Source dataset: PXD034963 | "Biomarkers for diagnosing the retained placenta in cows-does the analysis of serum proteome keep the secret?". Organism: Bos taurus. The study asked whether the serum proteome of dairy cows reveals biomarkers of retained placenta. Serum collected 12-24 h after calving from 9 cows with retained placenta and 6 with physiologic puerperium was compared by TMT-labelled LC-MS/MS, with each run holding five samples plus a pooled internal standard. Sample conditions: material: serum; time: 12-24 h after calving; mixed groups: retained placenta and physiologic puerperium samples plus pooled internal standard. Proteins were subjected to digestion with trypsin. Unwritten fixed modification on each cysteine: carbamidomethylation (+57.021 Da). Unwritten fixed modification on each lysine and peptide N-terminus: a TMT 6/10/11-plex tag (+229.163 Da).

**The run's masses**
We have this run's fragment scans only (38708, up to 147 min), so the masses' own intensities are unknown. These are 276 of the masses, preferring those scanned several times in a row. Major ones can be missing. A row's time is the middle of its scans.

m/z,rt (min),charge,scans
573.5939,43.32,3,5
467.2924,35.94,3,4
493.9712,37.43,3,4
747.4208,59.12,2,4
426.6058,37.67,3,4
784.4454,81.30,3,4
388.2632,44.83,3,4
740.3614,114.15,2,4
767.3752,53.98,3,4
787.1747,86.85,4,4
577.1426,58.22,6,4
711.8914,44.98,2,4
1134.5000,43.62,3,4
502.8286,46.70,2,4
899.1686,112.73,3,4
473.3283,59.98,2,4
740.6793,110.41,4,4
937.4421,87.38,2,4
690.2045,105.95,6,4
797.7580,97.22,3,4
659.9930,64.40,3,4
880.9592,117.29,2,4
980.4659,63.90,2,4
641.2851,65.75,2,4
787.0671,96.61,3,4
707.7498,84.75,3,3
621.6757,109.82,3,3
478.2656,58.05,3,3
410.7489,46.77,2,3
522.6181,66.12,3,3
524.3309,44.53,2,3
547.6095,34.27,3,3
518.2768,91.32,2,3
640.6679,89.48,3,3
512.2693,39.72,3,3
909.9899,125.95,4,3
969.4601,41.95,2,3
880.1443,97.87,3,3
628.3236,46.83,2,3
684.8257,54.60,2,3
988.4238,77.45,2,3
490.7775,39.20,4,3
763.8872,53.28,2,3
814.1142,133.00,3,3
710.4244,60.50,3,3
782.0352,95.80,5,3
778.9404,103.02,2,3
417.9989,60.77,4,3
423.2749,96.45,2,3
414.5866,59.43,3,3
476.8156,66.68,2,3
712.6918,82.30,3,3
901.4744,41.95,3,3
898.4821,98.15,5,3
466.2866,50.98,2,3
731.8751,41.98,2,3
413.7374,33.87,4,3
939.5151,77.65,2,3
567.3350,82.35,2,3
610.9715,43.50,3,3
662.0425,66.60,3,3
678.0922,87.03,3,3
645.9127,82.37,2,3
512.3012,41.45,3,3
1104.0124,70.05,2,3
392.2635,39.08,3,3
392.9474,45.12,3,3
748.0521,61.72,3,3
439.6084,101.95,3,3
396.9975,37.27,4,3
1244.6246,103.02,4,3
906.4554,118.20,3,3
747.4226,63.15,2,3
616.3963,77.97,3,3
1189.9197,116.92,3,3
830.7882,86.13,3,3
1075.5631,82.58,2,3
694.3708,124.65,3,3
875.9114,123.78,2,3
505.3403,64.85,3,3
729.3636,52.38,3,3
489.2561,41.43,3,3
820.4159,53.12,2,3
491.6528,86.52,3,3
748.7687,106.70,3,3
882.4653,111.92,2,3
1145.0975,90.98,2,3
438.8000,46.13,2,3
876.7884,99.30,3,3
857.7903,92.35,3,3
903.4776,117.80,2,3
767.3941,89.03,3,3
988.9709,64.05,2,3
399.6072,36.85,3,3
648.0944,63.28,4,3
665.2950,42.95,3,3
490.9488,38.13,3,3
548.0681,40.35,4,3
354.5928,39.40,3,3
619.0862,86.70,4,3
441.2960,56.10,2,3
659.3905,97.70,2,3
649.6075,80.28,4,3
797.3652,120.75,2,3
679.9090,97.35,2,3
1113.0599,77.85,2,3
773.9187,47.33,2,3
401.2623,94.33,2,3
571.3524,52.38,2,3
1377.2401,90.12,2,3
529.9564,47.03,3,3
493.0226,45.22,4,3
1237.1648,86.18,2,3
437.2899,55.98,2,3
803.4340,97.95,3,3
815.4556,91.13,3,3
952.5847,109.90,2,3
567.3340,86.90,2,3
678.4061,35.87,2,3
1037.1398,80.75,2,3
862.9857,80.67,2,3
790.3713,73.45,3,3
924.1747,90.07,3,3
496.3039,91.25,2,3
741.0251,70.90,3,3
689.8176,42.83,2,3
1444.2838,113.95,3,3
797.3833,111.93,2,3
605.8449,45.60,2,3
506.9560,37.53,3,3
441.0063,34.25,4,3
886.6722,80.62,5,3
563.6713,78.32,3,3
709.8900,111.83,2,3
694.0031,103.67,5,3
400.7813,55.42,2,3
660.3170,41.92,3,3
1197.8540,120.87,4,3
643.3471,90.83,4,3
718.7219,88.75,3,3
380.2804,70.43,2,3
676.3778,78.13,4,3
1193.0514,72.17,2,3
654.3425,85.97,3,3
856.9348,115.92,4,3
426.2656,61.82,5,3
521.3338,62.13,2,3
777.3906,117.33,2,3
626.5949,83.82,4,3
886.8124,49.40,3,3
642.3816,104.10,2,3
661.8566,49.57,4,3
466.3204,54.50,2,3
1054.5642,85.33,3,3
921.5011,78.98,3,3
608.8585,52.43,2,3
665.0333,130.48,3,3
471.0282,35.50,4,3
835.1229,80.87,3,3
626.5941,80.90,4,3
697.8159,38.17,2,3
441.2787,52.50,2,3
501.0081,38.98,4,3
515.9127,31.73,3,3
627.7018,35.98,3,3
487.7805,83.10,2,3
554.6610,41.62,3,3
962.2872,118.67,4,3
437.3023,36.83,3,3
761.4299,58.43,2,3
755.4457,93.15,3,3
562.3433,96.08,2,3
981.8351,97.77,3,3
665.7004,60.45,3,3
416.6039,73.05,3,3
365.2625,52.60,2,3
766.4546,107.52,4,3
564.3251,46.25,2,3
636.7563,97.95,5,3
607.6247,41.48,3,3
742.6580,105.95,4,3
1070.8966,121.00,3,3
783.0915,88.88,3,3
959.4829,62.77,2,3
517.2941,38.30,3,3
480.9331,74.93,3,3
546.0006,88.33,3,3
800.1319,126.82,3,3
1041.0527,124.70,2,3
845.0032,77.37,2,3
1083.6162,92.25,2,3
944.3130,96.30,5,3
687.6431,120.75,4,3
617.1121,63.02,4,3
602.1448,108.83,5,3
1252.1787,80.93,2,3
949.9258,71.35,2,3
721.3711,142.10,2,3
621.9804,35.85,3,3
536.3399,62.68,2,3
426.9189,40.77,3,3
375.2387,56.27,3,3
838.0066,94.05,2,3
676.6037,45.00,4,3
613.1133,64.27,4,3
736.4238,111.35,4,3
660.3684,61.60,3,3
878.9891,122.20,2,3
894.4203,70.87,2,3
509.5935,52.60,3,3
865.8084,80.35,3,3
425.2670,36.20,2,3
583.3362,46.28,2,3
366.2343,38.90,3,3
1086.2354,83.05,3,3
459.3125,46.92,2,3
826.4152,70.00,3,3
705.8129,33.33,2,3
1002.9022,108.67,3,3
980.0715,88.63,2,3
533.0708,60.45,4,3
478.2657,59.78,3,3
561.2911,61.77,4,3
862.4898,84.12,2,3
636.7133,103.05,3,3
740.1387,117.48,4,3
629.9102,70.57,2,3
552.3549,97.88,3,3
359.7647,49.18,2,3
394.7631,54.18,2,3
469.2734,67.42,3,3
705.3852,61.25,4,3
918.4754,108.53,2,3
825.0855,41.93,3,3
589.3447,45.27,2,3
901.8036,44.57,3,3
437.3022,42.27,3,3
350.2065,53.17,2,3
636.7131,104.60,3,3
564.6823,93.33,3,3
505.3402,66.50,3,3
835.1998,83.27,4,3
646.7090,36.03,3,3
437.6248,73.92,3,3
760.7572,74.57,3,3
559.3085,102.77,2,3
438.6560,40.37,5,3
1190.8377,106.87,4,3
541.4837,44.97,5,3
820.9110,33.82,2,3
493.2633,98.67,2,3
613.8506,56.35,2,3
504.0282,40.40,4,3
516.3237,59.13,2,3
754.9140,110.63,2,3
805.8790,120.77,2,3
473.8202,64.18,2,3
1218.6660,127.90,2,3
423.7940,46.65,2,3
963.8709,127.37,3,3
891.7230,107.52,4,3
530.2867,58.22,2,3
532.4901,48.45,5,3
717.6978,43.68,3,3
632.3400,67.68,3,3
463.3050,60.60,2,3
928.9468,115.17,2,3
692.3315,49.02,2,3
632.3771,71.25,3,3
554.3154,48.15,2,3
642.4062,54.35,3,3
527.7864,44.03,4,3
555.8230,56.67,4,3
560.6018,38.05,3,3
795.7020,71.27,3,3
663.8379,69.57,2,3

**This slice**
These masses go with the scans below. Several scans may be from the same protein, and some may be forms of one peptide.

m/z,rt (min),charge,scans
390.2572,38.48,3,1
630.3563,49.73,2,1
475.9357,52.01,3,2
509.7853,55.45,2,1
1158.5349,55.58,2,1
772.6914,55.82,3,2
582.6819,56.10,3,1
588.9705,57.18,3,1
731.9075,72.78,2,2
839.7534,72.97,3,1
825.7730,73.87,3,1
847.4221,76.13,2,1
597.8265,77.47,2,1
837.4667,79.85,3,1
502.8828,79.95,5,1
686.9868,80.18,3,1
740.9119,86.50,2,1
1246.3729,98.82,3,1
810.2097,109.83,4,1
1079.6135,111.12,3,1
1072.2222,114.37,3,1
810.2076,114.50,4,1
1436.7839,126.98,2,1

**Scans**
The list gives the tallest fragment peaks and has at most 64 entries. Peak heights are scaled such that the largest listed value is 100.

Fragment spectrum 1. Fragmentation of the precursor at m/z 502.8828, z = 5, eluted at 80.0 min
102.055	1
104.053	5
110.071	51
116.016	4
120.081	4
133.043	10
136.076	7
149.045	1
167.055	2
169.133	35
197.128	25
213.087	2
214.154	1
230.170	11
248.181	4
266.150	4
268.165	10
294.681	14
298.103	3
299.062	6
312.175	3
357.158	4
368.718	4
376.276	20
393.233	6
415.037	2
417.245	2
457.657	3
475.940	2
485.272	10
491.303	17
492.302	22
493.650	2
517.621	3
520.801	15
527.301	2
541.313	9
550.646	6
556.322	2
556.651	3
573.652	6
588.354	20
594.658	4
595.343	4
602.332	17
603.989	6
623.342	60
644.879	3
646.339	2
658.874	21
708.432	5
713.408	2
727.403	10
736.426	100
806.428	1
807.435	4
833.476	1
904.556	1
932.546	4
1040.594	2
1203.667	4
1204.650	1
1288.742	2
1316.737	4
Putative IDs: {"RPIELSDYIHPVCLPDK": "near certain, 99%"}
Source protein: Prothrombin (F2, P00735)
Annotated peaks:
E immonium: 102.06
H immonium: 110.07
C(cam) immonium: 133.04
Y immonium: 136.08
whole tag: 230.17
y3++: 294.68
internal PVC: 357.16
y1+: 376.28
b10+++: 485.27
y2+: 491.30
b11+++: 517.62
b7++: 520.80
b12+++: 550.65
y3+: 588.35
b8++: 602.33
b13+++: 603.99
b9++: 658.87
b10++: 727.40
b7+: 1040.59
b8+: 1203.67
a9+: 1288.74
b9+: 1316.74

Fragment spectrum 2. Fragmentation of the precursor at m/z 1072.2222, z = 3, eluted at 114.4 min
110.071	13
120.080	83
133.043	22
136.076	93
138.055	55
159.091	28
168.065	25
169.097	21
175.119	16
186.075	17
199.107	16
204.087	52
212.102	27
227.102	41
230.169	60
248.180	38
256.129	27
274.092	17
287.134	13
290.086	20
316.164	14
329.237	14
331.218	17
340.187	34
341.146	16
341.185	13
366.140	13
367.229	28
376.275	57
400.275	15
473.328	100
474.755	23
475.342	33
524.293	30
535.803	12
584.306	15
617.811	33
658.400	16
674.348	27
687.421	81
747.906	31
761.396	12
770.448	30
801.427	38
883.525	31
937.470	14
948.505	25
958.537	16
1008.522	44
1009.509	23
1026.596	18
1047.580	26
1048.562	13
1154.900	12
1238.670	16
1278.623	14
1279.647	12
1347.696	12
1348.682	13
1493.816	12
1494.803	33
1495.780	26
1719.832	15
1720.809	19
Putative IDs: {"VAPICLPGTSSEYDPPENVLGLISGWGR as its M+1 isotope": "very likely, 85%", "anything else": "long shot, 15%"}
Source protein: Complement C1s subcomponent (C1S, Q0VCX1)
Annotated peaks:
C(cam) immonium: 133.04
Y immonium: 136.08
W immonium: 159.09
y1+: 175.12
whole tag: 230.17
b1+: 329.24
b2+: 400.28
y14++: 747.91
b5+: 770.45
b6+: 883.53
y9+: 958.54
y14+: 1494.80
b14+: 1719.83

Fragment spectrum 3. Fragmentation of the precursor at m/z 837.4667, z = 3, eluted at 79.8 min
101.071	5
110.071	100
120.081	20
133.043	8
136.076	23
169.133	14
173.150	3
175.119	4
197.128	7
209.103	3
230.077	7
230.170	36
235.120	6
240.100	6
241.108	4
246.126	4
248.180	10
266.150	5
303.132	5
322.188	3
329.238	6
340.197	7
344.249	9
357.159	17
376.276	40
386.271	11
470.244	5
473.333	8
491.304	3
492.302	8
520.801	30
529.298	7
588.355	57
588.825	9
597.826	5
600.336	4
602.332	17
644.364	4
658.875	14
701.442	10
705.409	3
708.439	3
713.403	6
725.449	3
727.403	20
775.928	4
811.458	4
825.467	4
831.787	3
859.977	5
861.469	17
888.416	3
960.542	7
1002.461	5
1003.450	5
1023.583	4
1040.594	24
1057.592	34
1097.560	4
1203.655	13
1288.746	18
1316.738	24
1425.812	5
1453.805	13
Same neutral mass as scan 1, in a different charge state and at about the same time. The peaks in common include scan 1's b8+, b8++, b9+, b9++, b10++, y1+, y2+ and y3+.
Putative IDs: {"RPIELSDYIHPVCLPDK": "near certain, 99%"}
Source protein: Prothrombin (F2, P00735)
Annotated peaks:
H immonium: 110.07
C(cam) immonium: 133.04
Y immonium: 136.08
internal PV-CO: 169.13
internal PV: 197.13
whole tag: 230.17
internal HP: 235.12
internal PVC: 357.16
y1+: 376.28
b1+: 386.27
internal PVCL: 470.24
y2+: 491.30
b7++: 520.80
y7++: 529.30
y3+: 588.36
y8-H2O++: 588.83
y8++: 597.83
b8++: 602.33
b9++: 658.88
y4+: 701.44
b4+: 725.45
b10++: 727.40
b11++: 775.93
b12++: 825.47
p-NH3+++: 831.79
y5+: 861.47
y6+: 960.54
b7+: 1040.59
y7+: 1057.59
b8+: 1203.66
a9+: 1288.75
b9+: 1316.74
a10+: 1425.81
b10+: 1453.81

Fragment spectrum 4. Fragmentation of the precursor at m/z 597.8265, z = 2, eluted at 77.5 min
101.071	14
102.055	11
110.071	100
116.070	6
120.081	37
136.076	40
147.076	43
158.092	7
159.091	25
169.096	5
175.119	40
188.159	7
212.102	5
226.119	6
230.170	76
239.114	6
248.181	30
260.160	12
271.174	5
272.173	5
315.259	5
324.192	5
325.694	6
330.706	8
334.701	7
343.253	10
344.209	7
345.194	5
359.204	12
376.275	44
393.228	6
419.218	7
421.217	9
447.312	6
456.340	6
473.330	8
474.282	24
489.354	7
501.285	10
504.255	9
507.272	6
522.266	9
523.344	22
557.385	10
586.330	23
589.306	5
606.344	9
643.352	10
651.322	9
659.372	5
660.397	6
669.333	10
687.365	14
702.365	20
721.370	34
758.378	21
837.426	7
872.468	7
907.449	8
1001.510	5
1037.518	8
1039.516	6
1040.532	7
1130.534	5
Putative IDs: {"NYVDWIR": "near certain, 98%"}
Source protein: Complement C1s subcomponent (C1S, Q0VCX1)
Annotated peaks:
Y immonium: 136.08
y1-NH3+: 158.09
W immonium: 159.09
y1+: 175.12
whole tag: 230.17
y2-NH3+: 271.17
b1+: 344.21
y3+: 474.28
b2+: 507.27
y4+: 589.31
b3+: 606.34
b4+: 721.37
b5+: 907.45

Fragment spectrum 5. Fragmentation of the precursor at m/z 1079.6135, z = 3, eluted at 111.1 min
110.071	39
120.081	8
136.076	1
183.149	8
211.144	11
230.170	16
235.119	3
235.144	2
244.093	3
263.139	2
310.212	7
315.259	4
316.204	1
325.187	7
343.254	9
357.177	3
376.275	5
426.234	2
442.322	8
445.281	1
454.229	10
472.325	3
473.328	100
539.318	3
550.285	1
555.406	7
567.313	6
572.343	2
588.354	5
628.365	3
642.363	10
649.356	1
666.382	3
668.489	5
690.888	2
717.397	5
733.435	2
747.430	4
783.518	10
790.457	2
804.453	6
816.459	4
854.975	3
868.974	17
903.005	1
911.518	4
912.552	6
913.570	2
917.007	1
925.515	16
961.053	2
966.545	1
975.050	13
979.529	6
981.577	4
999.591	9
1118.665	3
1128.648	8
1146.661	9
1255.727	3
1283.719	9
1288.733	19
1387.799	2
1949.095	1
Putative IDs: {"IVLLDESFHPLNELVPLVYVEDPK": "near certain, 99%"}
Source protein: Alpha-2-macroglobulin (A2M, Q7SIH1)
Annotated peaks:
H immonium: 110.07
F immonium: 120.08
Y immonium: 136.08
internal PL-CO: 183.15
internal PL: 211.14
whole tag: 230.17
internal HP: 235.12
internal VY-CO: 235.14
internal NE: 244.09
internal VY: 263.14
internal LVP: 310.21
a1+: 315.26
internal PLN: 325.19
b1+: 343.25
internal LNE: 357.18
y1+: 376.28
b2+: 442.32
internal PLNE: 454.23
y2+: 473.33
b3+: 555.41
internal PLNEL: 567.31
internal PLVYV: 572.34
y3+: 588.35
b9++: 642.36
internal PLNELV: 666.38
b4+: 668.49
b10++: 690.89
y4+: 717.40
b11++: 747.43
b5+: 783.52
b12++: 804.45
y5+: 816.46
b13++: 868.97
b6+: 912.55
b14-NH3++: 917.01
b14++: 925.52
b15-NH3++: 966.55
b15++: 975.05
y6+: 979.53
b7-H2O+: 981.58
b7+: 999.59
a8+: 1118.67
b8-H2O+: 1128.65
b8+: 1146.66
a9+: 1255.73
b9+: 1283.72
y9+: 1288.73
y10+: 1387.80
b15+: 1949.10

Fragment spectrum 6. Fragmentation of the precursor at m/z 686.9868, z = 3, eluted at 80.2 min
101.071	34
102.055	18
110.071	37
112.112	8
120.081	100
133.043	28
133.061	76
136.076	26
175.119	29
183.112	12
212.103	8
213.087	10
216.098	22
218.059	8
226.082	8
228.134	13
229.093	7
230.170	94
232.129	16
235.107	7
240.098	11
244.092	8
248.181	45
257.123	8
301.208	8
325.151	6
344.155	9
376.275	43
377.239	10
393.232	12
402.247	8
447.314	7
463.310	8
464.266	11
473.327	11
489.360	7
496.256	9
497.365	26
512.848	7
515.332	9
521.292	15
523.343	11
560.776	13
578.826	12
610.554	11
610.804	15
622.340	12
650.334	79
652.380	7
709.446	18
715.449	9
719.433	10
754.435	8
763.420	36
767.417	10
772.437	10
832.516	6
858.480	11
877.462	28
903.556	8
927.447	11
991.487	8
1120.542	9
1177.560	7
Putative IDs: {"FSGELNNEGCFSQQVN": "near certain, 99%"}
Source protein: Alpha-2-macroglobulin (A2M, Q7SIH1)
Annotated peaks:
Q immonium: 101.07
E immonium: 102.06
F immonium: 120.08
C(cam) immonium: 133.04
y1+: 133.06
whole tag: 230.17
y2+: 232.13
internal SQQ: 344.16
b1+: 377.24
b2+: 464.27
b3+: 521.29
a4+: 622.34
b4+: 650.33
b5+: 763.42
b6+: 877.46
b8+: 1120.54
b9+: 1177.56

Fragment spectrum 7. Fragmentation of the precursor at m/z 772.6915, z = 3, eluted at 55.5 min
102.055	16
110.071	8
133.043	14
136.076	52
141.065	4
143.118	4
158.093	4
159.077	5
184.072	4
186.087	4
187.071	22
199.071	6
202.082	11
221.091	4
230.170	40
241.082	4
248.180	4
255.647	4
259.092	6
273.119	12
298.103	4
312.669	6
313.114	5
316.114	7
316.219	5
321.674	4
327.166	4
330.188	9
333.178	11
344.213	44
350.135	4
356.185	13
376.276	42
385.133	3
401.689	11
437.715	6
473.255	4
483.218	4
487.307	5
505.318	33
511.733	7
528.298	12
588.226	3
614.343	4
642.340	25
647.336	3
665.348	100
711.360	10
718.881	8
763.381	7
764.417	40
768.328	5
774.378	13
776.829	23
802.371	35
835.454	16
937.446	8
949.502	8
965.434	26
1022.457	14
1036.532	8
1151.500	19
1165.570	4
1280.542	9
Putative IDs: {"NPSNCYGEESNAVCEK": "near certain, 99%"}
Source protein: Alpha-2-macroglobulin (A2M, Q7SIH1)
Annotated peaks:
E immonium: 102.06
C(cam) immonium: 133.04
Y immonium: 136.08
internal NA-CO: 158.09
internal GE-CO: 159.08
internal SN-H2O: 184.07
internal NA: 186.09
internal GE: 187.07
internal SN: 202.08
internal YG: 221.09
whole tag: 230.17
internal EE-H2O: 241.08
internal EE: 259.09
internal SNA: 273.12
internal GEE-H2O: 298.10
internal GEE: 316.11
a1+: 316.22
y3++: 333.18
b1+: 344.21
internal YGE: 350.14
y1+: 376.28
y2-H2O+: 487.31
y2+: 505.32
b3+: 528.30
a4+: 614.34
b4+: 642.34
y3-H2O+: 647.34
y3+: 665.35
y4+: 764.42
a5+: 774.38
b5+: 802.37
y5+: 835.45
a6+: 937.45
y6+: 949.50
b6+: 965.43
b7+: 1022.46
y7+: 1036.53
b8+: 1151.50
y8+: 1165.57
b9+: 1280.54

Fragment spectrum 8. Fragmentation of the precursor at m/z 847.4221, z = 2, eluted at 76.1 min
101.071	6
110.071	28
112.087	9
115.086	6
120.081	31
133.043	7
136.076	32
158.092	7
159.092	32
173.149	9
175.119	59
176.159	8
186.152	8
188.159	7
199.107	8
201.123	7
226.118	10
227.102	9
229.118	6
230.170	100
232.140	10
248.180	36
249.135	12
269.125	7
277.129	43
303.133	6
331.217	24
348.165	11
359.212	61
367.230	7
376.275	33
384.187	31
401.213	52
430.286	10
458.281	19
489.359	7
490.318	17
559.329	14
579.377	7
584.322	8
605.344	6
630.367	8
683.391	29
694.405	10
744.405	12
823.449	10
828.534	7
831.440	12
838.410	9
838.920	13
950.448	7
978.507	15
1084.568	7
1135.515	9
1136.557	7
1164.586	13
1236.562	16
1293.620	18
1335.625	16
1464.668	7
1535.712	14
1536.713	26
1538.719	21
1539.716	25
Putative IDs: {"EVTANSFWEPER": "near certain, 99%"}
Source protein: Complement C1s subcomponent (C1S, Q0VCX1)
Annotated peaks:
R-NH3 immonium: 112.09
F immonium: 120.08
y1-NH3+: 158.09
W immonium: 159.09
y1+: 175.12
internal EP-CO: 199.11
internal VT: 201.12
internal EP: 227.10
whole tag: 230.17
a1+: 331.22
b1+: 359.21
y3-NH3+: 384.19
y3+: 401.21
a2+: 430.29
b2+: 458.28
b3+: 559.33
b4+: 630.37
b5+: 744.41
b6+: 831.44
p-H2O++: 838.41
p-H2O++ 13C: 838.92
b7+: 978.51
y9+: 1135.52
b8+: 1164.59
y10+: 1236.56
b9+: 1293.62
y11+: 1335.63

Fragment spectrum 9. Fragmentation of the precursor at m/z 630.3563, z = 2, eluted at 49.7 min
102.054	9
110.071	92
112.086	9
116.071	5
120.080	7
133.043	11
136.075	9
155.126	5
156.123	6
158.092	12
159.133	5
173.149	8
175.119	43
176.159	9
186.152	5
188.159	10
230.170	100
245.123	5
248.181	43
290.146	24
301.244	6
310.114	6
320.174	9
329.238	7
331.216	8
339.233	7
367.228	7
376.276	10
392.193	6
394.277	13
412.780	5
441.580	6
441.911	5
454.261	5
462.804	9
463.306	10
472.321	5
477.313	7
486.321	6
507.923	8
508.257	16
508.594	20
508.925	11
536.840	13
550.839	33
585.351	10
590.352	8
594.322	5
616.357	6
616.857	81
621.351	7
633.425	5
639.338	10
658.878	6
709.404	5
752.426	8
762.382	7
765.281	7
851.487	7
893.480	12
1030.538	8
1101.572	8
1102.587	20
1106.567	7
Putative IDs: {"HSANLVFSR": "near certain, 99%"}
Source protein: Alpha-2-macroglobulin (A2M, Q7SIH1)
Annotated peaks:
H immonium: 110.07
R-NH3 immonium: 112.09
F immonium: 120.08
y1-NH3+: 158.09
y1+: 175.12
whole tag: 230.17
y2-NH3+: 245.12
b4++: 320.17
a1+: 339.23
b1+: 367.23
y3-NH3+: 392.19
b2+: 454.26
p-H2O++: 621.35
b4+: 639.34
b5+: 752.43
b6+: 851.49
y8+: 893.48

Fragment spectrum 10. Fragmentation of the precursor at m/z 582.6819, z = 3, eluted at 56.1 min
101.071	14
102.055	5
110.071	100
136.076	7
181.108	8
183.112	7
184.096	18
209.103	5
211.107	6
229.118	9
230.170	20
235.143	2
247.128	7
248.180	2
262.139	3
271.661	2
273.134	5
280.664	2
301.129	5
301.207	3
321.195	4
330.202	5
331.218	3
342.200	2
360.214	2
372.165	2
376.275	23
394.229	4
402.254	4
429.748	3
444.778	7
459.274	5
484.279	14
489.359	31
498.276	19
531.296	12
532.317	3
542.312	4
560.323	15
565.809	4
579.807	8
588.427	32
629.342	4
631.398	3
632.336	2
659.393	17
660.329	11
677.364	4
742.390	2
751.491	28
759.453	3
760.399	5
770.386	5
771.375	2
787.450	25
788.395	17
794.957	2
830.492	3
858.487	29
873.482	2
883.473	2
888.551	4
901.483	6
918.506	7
Putative IDs: {"TQTVQAHYVLK": "near certain, 99%"}
Source protein: Alpha-2-macroglobulin (A2M, Q7SIH1)
Annotated peaks:
Q immonium: 101.07
H immonium: 110.07
Y immonium: 136.08
internal AH-CO: 181.11
internal AH: 209.10
whole tag: 230.17
internal HY-CO: 273.13
internal HY: 301.13
b1+: 331.22
internal AHY: 372.17
y1+: 376.28
y5++: 444.78
b2+: 459.27
y2+: 489.36
b7++: 498.28
b3-H2O+: 542.31
b3+: 560.32
b8++: 579.81
y3+: 588.43
b9++: 629.34
a4+: 631.40
b4+: 659.39
b10-NH3++: 677.36
y4+: 751.49
a5+: 759.45
b5+: 787.45
a6+: 830.49
b6+: 858.49
y5+: 888.55

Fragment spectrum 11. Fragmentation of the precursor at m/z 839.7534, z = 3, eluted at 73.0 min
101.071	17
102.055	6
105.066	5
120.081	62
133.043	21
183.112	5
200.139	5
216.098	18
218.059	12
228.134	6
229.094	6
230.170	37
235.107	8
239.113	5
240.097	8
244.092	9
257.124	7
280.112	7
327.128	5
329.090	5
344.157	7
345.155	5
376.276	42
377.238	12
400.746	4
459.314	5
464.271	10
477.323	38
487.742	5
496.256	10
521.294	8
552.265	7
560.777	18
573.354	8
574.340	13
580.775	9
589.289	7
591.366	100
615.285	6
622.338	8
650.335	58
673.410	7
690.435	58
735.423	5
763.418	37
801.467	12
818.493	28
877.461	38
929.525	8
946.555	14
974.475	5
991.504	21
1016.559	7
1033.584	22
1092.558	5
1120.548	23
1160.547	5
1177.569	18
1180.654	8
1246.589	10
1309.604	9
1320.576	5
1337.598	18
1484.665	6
Relative to scan 6, the neutral mass is about 458.30 Da heavier. The peaks in common include that scan's b1+, b2+, b3+, b4+, b5+, b6+, b8+ and b9+. Moved by the same mass: that scan's y1+ to 591.37 (y3+ here), y2+ to 690.44 (y4+ here).
Putative IDs: {"FSGELNNEGCFSQQVNTK": "near certain, 99%"}
Source protein: Alpha-2-macroglobulin (A2M, Q7SIH1)
Annotated peaks:
Q immonium: 101.07
E immonium: 102.06
F immonium: 120.08
C(cam) immonium: 133.04
internal LN-CO: 200.14
internal SQ: 216.10
internal GC: 218.06
internal LN: 228.13
internal NN: 229.09
whole tag: 230.17
internal FS: 235.11
internal NE: 244.09
internal QQ: 257.12
internal SQQ: 344.16
y1+: 376.28
b1+: 377.24
y5-H2O++: 400.75
y2-H2O+: 459.31
b2+: 464.27
y2+: 477.32
b3+: 521.29
y3-H2O+: 573.35
y3-NH3+: 574.34
y3+: 591.37
a4+: 622.34
b4+: 650.34
y4-NH3+: 673.41
y4+: 690.44
a5+: 735.42
b5+: 763.42
y5-NH3+: 801.47
y5+: 818.49
b6+: 877.46
y6-NH3+: 929.53
y6+: 946.56
b7-NH3+: 974.48
b7+: 991.50
y7-NH3+: 1016.56
y7+: 1033.58
a8+: 1092.56
b8+: 1120.55
b9-NH3+: 1160.55
b9+: 1177.57
y8+: 1180.65
a10+: 1309.60
b10-NH3+: 1320.58
b10+: 1337.60
b11+: 1484.67

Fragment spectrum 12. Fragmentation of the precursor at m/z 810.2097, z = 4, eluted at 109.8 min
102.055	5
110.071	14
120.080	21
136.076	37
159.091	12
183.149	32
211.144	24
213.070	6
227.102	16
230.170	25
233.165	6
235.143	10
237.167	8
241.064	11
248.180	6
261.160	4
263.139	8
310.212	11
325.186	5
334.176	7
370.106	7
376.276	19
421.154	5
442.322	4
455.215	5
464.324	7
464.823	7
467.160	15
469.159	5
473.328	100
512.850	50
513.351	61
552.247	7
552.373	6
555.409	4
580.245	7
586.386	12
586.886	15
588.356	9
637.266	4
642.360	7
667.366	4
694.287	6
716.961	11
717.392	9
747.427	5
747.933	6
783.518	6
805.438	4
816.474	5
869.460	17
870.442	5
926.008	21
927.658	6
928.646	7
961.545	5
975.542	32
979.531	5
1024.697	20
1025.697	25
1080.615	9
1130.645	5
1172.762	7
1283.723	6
Against scan 5, the neutral mass is about 0.99 Da heavier. The peaks in common include scan 5's b9++, b11++, y1+, y2+, y3+, y4+, y5+ and y6+. Shifted by that mass, divided by the ion's charge: that scan's b13++ to 869.46, b14++ to 926.01, b15++ to 975.54.
Putative IDs: {"IVLLDESFHPLN(deam)ELVPLVYVEDPK": "very likely, 95%"}
Source protein: Alpha-2-macroglobulin (A2M, Q7SIH1)
Annotated peaks:
E immonium: 102.06
H immonium: 110.07
F immonium: 120.08
Y immonium: 136.08
whole tag: 230.17
y2++: 237.17
internal LVP: 310.21
y1+: 376.28
b2+: 442.32
internal PLN(deam)E: 455.22
y2+: 473.33
b3+: 555.41
y3+: 588.36
b9++: 642.36
internal PLN(deam)ELV: 667.37
y4+: 717.39
b11++: 747.43
b11++ 13C: 747.93
b5+: 783.52
y5+: 816.47
b13++: 869.46
b14++: 926.01
b15++: 975.54
y6+: 979.53
b17++: 1080.62
b9+: 1283.72

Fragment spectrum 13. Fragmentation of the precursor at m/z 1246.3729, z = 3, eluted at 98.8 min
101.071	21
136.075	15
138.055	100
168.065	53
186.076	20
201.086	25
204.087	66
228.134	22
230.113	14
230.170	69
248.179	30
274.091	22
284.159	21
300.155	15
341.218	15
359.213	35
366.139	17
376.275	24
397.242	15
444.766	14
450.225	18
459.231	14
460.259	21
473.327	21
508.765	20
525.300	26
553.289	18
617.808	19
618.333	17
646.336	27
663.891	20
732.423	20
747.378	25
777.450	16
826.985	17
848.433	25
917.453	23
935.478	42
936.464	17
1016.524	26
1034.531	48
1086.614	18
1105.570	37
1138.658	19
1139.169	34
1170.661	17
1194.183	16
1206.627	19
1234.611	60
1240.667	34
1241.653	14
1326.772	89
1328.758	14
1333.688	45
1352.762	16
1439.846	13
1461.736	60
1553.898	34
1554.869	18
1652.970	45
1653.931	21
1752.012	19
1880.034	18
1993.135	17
Putative IDs: {"ETWTTSVAEVQPSVLQVVNLPLVERPVCK": "very likely, 90%"}
Source protein: Prothrombin (F2, P00735)
Annotated peaks:
Q immonium: 101.07
internal AE: 201.09
internal VQ: 228.13
whole tag: 230.17
internal PSV: 284.16
internal VAE: 300.16
internal VLQ: 341.22
b1+: 359.21
y1+: 376.28
internal PSVL: 397.24
y5++: 444.77
b2+: 460.26
internal PSVLQ: 525.30
a3+: 618.33
b3+: 646.34
y9++: 663.89
y4+: 732.42
b4+: 747.38
y11++: 777.45
y12++: 826.99
b5+: 848.43
b6-H2O+: 917.45
b7-H2O+: 1016.52
b7+: 1034.53
b8+: 1105.57
y18++: 1138.66
y18++ 13C: 1139.17
y19-NH3++: 1194.18
b9+: 1234.61
p-NH3+++: 1240.67
y9+: 1326.77
b10+: 1333.69
y10+: 1439.85
b11+: 1461.74
y11+: 1553.90
y12+: 1652.97
y13+: 1752.01

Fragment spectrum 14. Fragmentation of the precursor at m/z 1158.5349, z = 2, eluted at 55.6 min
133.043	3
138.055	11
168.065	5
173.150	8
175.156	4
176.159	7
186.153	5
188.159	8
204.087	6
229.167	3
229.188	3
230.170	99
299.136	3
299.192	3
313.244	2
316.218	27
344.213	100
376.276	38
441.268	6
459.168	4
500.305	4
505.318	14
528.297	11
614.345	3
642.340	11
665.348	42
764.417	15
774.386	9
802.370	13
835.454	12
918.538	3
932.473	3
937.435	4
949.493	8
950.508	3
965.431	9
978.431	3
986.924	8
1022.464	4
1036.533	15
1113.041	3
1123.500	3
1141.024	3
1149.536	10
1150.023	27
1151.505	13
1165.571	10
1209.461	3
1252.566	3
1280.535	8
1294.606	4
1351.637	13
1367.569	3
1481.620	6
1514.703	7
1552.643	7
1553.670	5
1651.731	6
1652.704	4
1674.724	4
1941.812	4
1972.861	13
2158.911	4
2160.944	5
Same neutral mass as scan 7, in a different charge state and at about the same time. Recurring here: scan 7's y1+, y2+, y3+, y4+, y5+, y6+, y7+ and y8+.
Putative IDs: {"NPSNCYGEESNAVCEK": "near certain, 99%"}
Source protein: Alpha-2-macroglobulin (A2M, Q7SIH1)
Annotated peaks:
C(cam) immonium: 133.04
whole tag: 230.17
internal PSN: 299.14
a1+: 316.22
b1+: 344.21
y1+: 376.28
b2+: 441.27
internal PSNC: 459.17
a3+: 500.31
y2+: 505.32
b3+: 528.30
a4+: 614.35
b4+: 642.34
y3+: 665.35
y4+: 764.42
b5+: 802.37
y5+: 835.45
y6-NH3+: 932.47
a6+: 937.44
y6+: 949.49
b6+: 965.43
y15-NH3++: 978.43
y15++: 986.92
b7+: 1022.46
y7+: 1036.53
a8+: 1123.50
p-H2O++: 1149.54
p-NH3++: 1150.02
b8+: 1151.51
y8+: 1165.57
b9+: 1280.54
y9+: 1294.61
y10+: 1351.64
b10+: 1367.57
b11+: 1481.62
y11+: 1514.70
b12+: 1552.64
b13+: 1651.73
y12+: 1674.72
y15+: 1972.86

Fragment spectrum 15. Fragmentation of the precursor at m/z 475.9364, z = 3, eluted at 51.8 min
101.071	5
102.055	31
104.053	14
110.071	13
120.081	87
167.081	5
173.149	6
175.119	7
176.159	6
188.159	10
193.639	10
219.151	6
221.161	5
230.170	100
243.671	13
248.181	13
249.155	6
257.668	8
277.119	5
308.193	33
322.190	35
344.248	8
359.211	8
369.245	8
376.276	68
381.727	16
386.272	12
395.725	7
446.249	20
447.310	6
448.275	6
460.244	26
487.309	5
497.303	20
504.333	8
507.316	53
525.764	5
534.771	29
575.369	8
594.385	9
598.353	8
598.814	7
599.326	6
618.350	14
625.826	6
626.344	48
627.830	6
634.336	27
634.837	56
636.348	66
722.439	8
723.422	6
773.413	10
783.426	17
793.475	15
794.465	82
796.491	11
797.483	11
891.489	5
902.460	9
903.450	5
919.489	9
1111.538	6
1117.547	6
Putative IDs: {"RQEFEMK": "near certain, 99%"}
Source protein: Alpha-2-macroglobulin (A2M, Q7SIH1)
Annotated peaks:
Q immonium: 101.07
E immonium: 102.06
M immonium: 104.05
F immonium: 120.08
b1++: 193.64
whole tag: 230.17
b2-NH3++: 249.16
b2++: 257.67
internal EF: 277.12
b3++: 322.19
y1+: 376.28
b1+: 386.27
b4++: 395.73
b5++: 460.24
b2-NH3+: 497.30
y2+: 507.32
b6++: 525.76
y3-H2O+: 618.35
b3-NH3+: 626.34
b4-NH3+: 773.41
y4+: 783.43
a5+: 891.49
b5-NH3+: 902.46
b5+: 919.49

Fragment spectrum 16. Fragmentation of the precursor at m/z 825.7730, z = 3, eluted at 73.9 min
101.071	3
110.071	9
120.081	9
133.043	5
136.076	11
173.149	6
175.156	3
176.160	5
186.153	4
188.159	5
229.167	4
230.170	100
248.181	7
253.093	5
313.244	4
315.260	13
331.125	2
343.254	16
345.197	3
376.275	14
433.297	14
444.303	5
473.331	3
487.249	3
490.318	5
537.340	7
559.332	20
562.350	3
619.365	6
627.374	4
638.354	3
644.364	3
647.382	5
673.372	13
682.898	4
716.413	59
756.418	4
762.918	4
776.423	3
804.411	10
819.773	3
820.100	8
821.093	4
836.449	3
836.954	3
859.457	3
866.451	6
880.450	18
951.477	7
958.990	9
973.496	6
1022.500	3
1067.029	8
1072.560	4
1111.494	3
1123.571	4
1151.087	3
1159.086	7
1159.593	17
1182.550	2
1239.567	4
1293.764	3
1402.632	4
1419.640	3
Putative IDs: {"ITDNMFCAGYKPGEGK": "near certain, 99%"}
Source protein: Prothrombin (F2, P00735)
Annotated peaks:
F immonium: 120.08
C(cam) immonium: 133.04
Y immonium: 136.08
whole tag: 230.17
a1+: 315.26
internal TDN: 331.13
b1+: 343.25
y1+: 376.28
y2+: 433.30
b2+: 444.30
y6++: 537.34
b3+: 559.33
y4+: 619.37
y8++: 647.38
b4+: 673.37
y9++: 682.90
y5+: 716.41
y10++: 762.92
b5+: 804.41
p-H2O+++: 819.77
p-NH3+++: 820.10
y11++: 836.45
y11++ 13C: 836.95
b11++: 880.45
b6+: 951.48
y13++: 958.99
y15++: 1067.03
b8+: 1182.55
b9+: 1239.57
y8+: 1293.76
b10+: 1402.63

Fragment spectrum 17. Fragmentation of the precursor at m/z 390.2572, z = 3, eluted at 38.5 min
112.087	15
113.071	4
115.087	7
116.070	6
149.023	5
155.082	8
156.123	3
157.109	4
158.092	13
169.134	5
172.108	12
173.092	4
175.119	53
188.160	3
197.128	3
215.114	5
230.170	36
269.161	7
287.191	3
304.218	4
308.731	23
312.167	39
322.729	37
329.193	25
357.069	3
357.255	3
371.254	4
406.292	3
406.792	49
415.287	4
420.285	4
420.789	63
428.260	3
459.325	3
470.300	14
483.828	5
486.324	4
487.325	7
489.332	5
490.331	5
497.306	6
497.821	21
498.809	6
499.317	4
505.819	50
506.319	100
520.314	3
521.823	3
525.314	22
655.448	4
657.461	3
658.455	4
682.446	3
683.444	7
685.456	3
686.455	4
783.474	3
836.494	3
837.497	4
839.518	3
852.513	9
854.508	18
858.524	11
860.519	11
Putative IDs: {"GKPVPGR": "very likely, 95%"}
Source protein: Alpha-2-macroglobulin (A2M, Q7SIH1)
Annotated peaks:
R-NH3 immonium: 112.09
y1-H2O+: 157.11
y1-NH3+: 158.09
y1+: 175.12
y2-NH3+: 215.11
whole tag: 230.17
b1+: 287.19
y3-NH3+: 312.17
b2++: 322.73
y3+: 329.19
b3++: 371.25
b4++: 420.79
y4+: 428.26
b6++: 497.82
y5+: 525.31

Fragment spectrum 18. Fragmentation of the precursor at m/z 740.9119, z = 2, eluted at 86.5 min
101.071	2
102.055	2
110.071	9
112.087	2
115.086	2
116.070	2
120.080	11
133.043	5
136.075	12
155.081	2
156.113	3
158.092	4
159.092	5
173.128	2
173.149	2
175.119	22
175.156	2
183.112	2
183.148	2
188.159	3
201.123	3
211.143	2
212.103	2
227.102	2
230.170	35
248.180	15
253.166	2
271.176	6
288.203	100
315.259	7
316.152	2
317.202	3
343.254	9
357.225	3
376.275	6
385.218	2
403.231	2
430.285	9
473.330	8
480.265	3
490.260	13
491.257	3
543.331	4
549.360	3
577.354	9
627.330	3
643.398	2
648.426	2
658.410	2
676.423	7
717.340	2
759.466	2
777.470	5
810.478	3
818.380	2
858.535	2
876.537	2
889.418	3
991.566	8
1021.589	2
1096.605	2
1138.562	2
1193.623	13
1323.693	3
Putative IDs: {"LSFVTVDSN(deam)LR": "near certain, 99%"}
Source protein: Alpha-2-macroglobulin (A2M, Q7SIH1)
Annotated peaks:
R-NH3 immonium: 112.09
F immonium: 120.08
y1-NH3+: 158.09
internal VT-CO: 173.13
y1+: 175.12
internal VT-H2O: 183.11
internal VT: 201.12
whole tag: 230.17
y2-NH3+: 271.18
y2+: 288.20
a1+: 315.26
internal TVD: 316.15
b1+: 343.25
y3-H2O+: 385.22
y3+: 403.23
b2+: 430.29
y4+: 490.26
a3+: 549.36
b3+: 577.35
a4+: 648.43
b4-H2O+: 658.41
b4+: 676.42
b5-H2O+: 759.47
b5+: 777.47
b6-H2O+: 858.54
b6+: 876.54
b7+: 991.57
y10+: 1138.56
b9+: 1193.62

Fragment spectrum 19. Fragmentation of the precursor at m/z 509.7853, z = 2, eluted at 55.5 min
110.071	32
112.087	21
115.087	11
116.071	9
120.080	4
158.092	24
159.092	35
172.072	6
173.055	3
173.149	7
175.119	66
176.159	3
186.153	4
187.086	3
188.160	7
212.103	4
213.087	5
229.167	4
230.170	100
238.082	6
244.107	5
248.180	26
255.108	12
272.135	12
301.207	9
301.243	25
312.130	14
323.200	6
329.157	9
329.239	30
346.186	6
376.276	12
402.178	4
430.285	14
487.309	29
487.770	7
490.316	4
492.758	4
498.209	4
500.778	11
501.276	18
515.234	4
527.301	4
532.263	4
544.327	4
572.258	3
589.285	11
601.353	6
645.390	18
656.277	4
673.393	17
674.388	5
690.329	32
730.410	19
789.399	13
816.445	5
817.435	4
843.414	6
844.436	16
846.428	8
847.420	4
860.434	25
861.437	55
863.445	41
Putative IDs: {"VTGWGNR": "near certain, 99%"}
Source protein: Prothrombin (F2, P00735)
Annotated peaks:
R-NH3 immonium: 112.09
y1-NH3+: 158.09
W immonium: 159.09
internal GN: 172.07
y1+: 175.12
whole tag: 230.17
internal GW: 244.11
y2-NH3+: 272.14
a1+: 301.24
y3-NH3+: 329.16
b1+: 329.24
y3+: 346.19
internal TGWG: 402.18
b2+: 430.29
b3+: 487.31
p-H2O++: 500.78
p-NH3++: 501.28
y4-NH3+: 515.23
y4+: 532.26
y5-NH3+: 572.26
y5+: 589.29
a4+: 645.39
b4+: 673.39
y6+: 690.33
b5+: 730.41

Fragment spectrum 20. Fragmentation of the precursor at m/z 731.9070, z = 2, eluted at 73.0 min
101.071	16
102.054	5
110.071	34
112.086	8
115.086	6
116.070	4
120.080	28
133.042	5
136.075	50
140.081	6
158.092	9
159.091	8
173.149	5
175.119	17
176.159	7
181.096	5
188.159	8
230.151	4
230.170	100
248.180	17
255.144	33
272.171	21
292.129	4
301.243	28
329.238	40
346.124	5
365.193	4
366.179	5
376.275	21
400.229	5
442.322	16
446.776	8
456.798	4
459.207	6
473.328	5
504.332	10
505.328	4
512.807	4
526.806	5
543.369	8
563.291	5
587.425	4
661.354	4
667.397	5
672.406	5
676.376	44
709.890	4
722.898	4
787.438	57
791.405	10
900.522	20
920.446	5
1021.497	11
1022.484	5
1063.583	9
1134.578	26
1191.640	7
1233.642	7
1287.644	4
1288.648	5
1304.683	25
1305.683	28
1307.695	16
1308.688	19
Putative IDs: {"VLTEDIYQPR": "near certain, 99%"}
Source protein: a variant or close relative of Alpha-2-macroglobulin (A2M, Q7SIH1)
Annotated peaks:
Q immonium: 101.07
E immonium: 102.05
R-NH3 immonium: 112.09
Y immonium: 136.08
y1-NH3+: 158.09
y1+: 175.12
whole tag: 230.17
y2-NH3+: 255.14
y2+: 272.17
internal YQ: 292.13
a1+: 301.24
b1+: 329.24
internal TED: 346.12
y3+: 400.23
b2+: 442.32
internal LTED: 459.21
b3+: 543.37
y4+: 563.29
b4+: 672.41
y5+: 676.38
p-H2O++: 722.90
b5+: 787.44
y6+: 791.41
b6+: 900.52
y7+: 920.45
y8+: 1021.50
b7+: 1063.58
y9+: 1134.58
b8+: 1191.64

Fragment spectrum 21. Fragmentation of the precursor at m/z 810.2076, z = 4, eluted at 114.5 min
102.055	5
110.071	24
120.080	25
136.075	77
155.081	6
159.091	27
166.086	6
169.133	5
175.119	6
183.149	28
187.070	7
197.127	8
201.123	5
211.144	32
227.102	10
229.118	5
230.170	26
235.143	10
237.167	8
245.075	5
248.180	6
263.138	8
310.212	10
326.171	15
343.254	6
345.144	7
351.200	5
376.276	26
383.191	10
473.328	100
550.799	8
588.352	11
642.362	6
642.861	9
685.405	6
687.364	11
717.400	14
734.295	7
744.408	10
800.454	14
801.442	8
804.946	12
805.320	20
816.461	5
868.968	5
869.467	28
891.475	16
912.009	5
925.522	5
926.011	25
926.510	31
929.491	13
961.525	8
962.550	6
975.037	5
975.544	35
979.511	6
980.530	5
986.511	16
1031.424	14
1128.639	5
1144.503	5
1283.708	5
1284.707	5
The same precursor as scan 12, but 5 min later. Shared peaks include scan 12's b14++, b15++, y1+, y2+, y2++, y3+, y4+ and y5+.
Putative IDs: {"IVLLDESFHPLN(deam)ELVPLVYVEDPK": "very likely, 90%"}
Source protein: Alpha-2-macroglobulin (A2M, Q7SIH1)
Annotated peaks:
E immonium: 102.06
H immonium: 110.07
F immonium: 120.08
Y immonium: 136.08
internal VP-CO: 169.13
internal PL-CO: 183.15
internal VP: 197.13
internal LD-CO: 201.12
internal PL: 211.14
internal LD: 229.12
whole tag: 230.17
internal VY-CO: 235.14
y2++: 237.17
internal DE: 245.08
internal VY: 263.14
internal LVP: 310.21
internal PLN(deam): 326.17
b1+: 343.25
y1+: 376.28
y2+: 473.33
y3+: 588.35
b9++: 642.36
b9++ 13C: 642.86
y10-H2O++: 685.41
y4+: 717.40
b12++: 804.95
y5+: 816.46
b13++: 869.47
b14++: 926.01
b14++ 13C: 926.51
y6-H2O+: 961.53
b15++: 975.54
b8-H2O+: 1128.64
b9+: 1283.71
b9+ 13C: 1284.71

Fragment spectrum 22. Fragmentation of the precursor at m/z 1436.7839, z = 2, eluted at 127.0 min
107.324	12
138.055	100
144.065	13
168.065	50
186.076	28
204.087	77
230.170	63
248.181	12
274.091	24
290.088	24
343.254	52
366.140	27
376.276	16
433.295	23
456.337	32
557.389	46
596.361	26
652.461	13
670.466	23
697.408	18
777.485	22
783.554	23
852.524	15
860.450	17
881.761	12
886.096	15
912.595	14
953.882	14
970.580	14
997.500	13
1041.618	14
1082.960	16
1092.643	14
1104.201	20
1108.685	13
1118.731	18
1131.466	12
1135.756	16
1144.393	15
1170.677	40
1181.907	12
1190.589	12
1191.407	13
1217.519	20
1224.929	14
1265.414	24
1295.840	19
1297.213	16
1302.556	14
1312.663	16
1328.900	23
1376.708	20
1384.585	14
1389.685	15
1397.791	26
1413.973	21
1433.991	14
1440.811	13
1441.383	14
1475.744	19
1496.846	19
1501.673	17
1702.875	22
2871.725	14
Putative IDs: {"IITILEEEVQVSVCGLYTYGK": "very likely, 90%"}
Source protein: Alpha-2-macroglobulin (A2M, Q7SIH1)
Annotated peaks:
whole tag: 230.17
b1+: 343.25
y1+: 376.28
y2+: 433.30
b2+: 456.34
b3+: 557.39
y3+: 596.36
b4-H2O+: 652.46
b4+: 670.47
y4+: 697.41
b5+: 783.55
b6+: 912.60
b8+: 1170.68
y8+: 1190.59
y10+: 1376.71
b10+: 1397.79
y13+: 1702.88

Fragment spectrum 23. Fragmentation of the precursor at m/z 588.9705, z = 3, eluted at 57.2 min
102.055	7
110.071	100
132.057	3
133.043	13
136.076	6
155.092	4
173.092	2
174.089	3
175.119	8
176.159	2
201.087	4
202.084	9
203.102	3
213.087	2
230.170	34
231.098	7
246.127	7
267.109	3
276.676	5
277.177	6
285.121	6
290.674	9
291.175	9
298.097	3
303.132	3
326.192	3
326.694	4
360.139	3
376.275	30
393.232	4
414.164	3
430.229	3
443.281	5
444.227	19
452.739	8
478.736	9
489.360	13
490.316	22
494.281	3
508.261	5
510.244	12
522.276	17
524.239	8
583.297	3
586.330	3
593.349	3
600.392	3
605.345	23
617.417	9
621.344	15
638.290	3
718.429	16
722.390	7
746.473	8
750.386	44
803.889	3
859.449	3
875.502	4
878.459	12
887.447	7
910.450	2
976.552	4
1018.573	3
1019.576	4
Putative IDs: {"YEVEHCLDNK": "near certain, 99%"}
Source protein: a variant or close relative of Alpha-2-macroglobulin (A2M, Q7SIH1)
Annotated peaks:
E immonium: 102.06
H immonium: 110.07
C(cam) immonium: 133.04
Y immonium: 136.08
whole tag: 230.17
internal EH: 267.11
internal HC: 298.10
y1+: 376.28
b1+: 393.23
b5++: 444.23
y2+: 490.32
a2+: 494.28
y6++: 508.26
b2+: 522.28
b6++: 524.24
p-NH3+++: 583.30
a3+: 593.35
y3+: 605.35
b3+: 621.34
b8++: 638.29
y4+: 718.43
a4+: 722.39
b4+: 750.39
a5+: 859.45
y5+: 878.46
b5+: 887.45

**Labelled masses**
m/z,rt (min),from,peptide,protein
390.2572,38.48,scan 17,GKPVPGR,A2M
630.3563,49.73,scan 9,HSANLVFSR,A2M
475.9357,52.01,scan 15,RQEFEMK,A2M
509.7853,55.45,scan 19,VTGWGNR,F2
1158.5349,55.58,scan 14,NPSNCYGEESNAVCEK,A2M
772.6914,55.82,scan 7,NPSNCYGEESNAVCEK,A2M
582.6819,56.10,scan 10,TQTVQAHYVLK,A2M
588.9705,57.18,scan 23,YEVEHCLDNK,a variant or close relative of A2M
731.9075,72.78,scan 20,VLTEDIYQPR,a variant or close relative of A2M
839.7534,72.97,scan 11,FSGELNNEGCFSQQVNTK,A2M
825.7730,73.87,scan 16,ITDNMFCAGYKPGEGK,F2
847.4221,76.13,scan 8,EVTANSFWEPER,C1S
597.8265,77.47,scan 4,NYVDWIR,C1S
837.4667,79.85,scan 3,RPIELSDYIHPVCLPDK,F2
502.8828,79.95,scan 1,RPIELSDYIHPVCLPDK,F2
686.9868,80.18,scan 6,FSGELNNEGCFSQQVN,A2M
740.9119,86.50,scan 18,LSFVTVDSN(deam)LR,A2M
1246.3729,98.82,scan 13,ETWTTSVAEVQPSVLQVVNLPLVERPVCK,F2
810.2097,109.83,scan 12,IVLLDESFHPLN(deam)ELVPLVYVEDPK,A2M
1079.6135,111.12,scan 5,IVLLDESFHPLNELVPLVYVEDPK,A2M
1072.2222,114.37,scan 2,VAPICLPGTSSEYDPPENVLGLISGWGR as its M+1 isotope,C1S
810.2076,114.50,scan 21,IVLLDESFHPLN(deam)ELVPLVYVEDPK,A2M
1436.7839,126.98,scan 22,IITILEEEVQVSVCGLYTYGK,A2M

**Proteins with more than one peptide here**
- Scans 1, 3, 13, 16 and 19: 4 peptides of Prothrombin (F2, P00735). These scans cover residues 473-489, 504-510, 512-540 and 547-562 of its 625 residues.
- Scans 2, 4 and 8: 3 peptides of Complement C1s subcomponent (C1S, Q0VCX1). These scans cover residues 297-308, 545-572 and 671-677 of its 689 residues.
- Scans 5, 6, 7, 9, 10, 11, 12, 14, 15, 17, 18, 20, 21, 22 and 23: 12 peptides of Alpha-2-macroglobulin (A2M, Q7SIH1) or of its close relatives.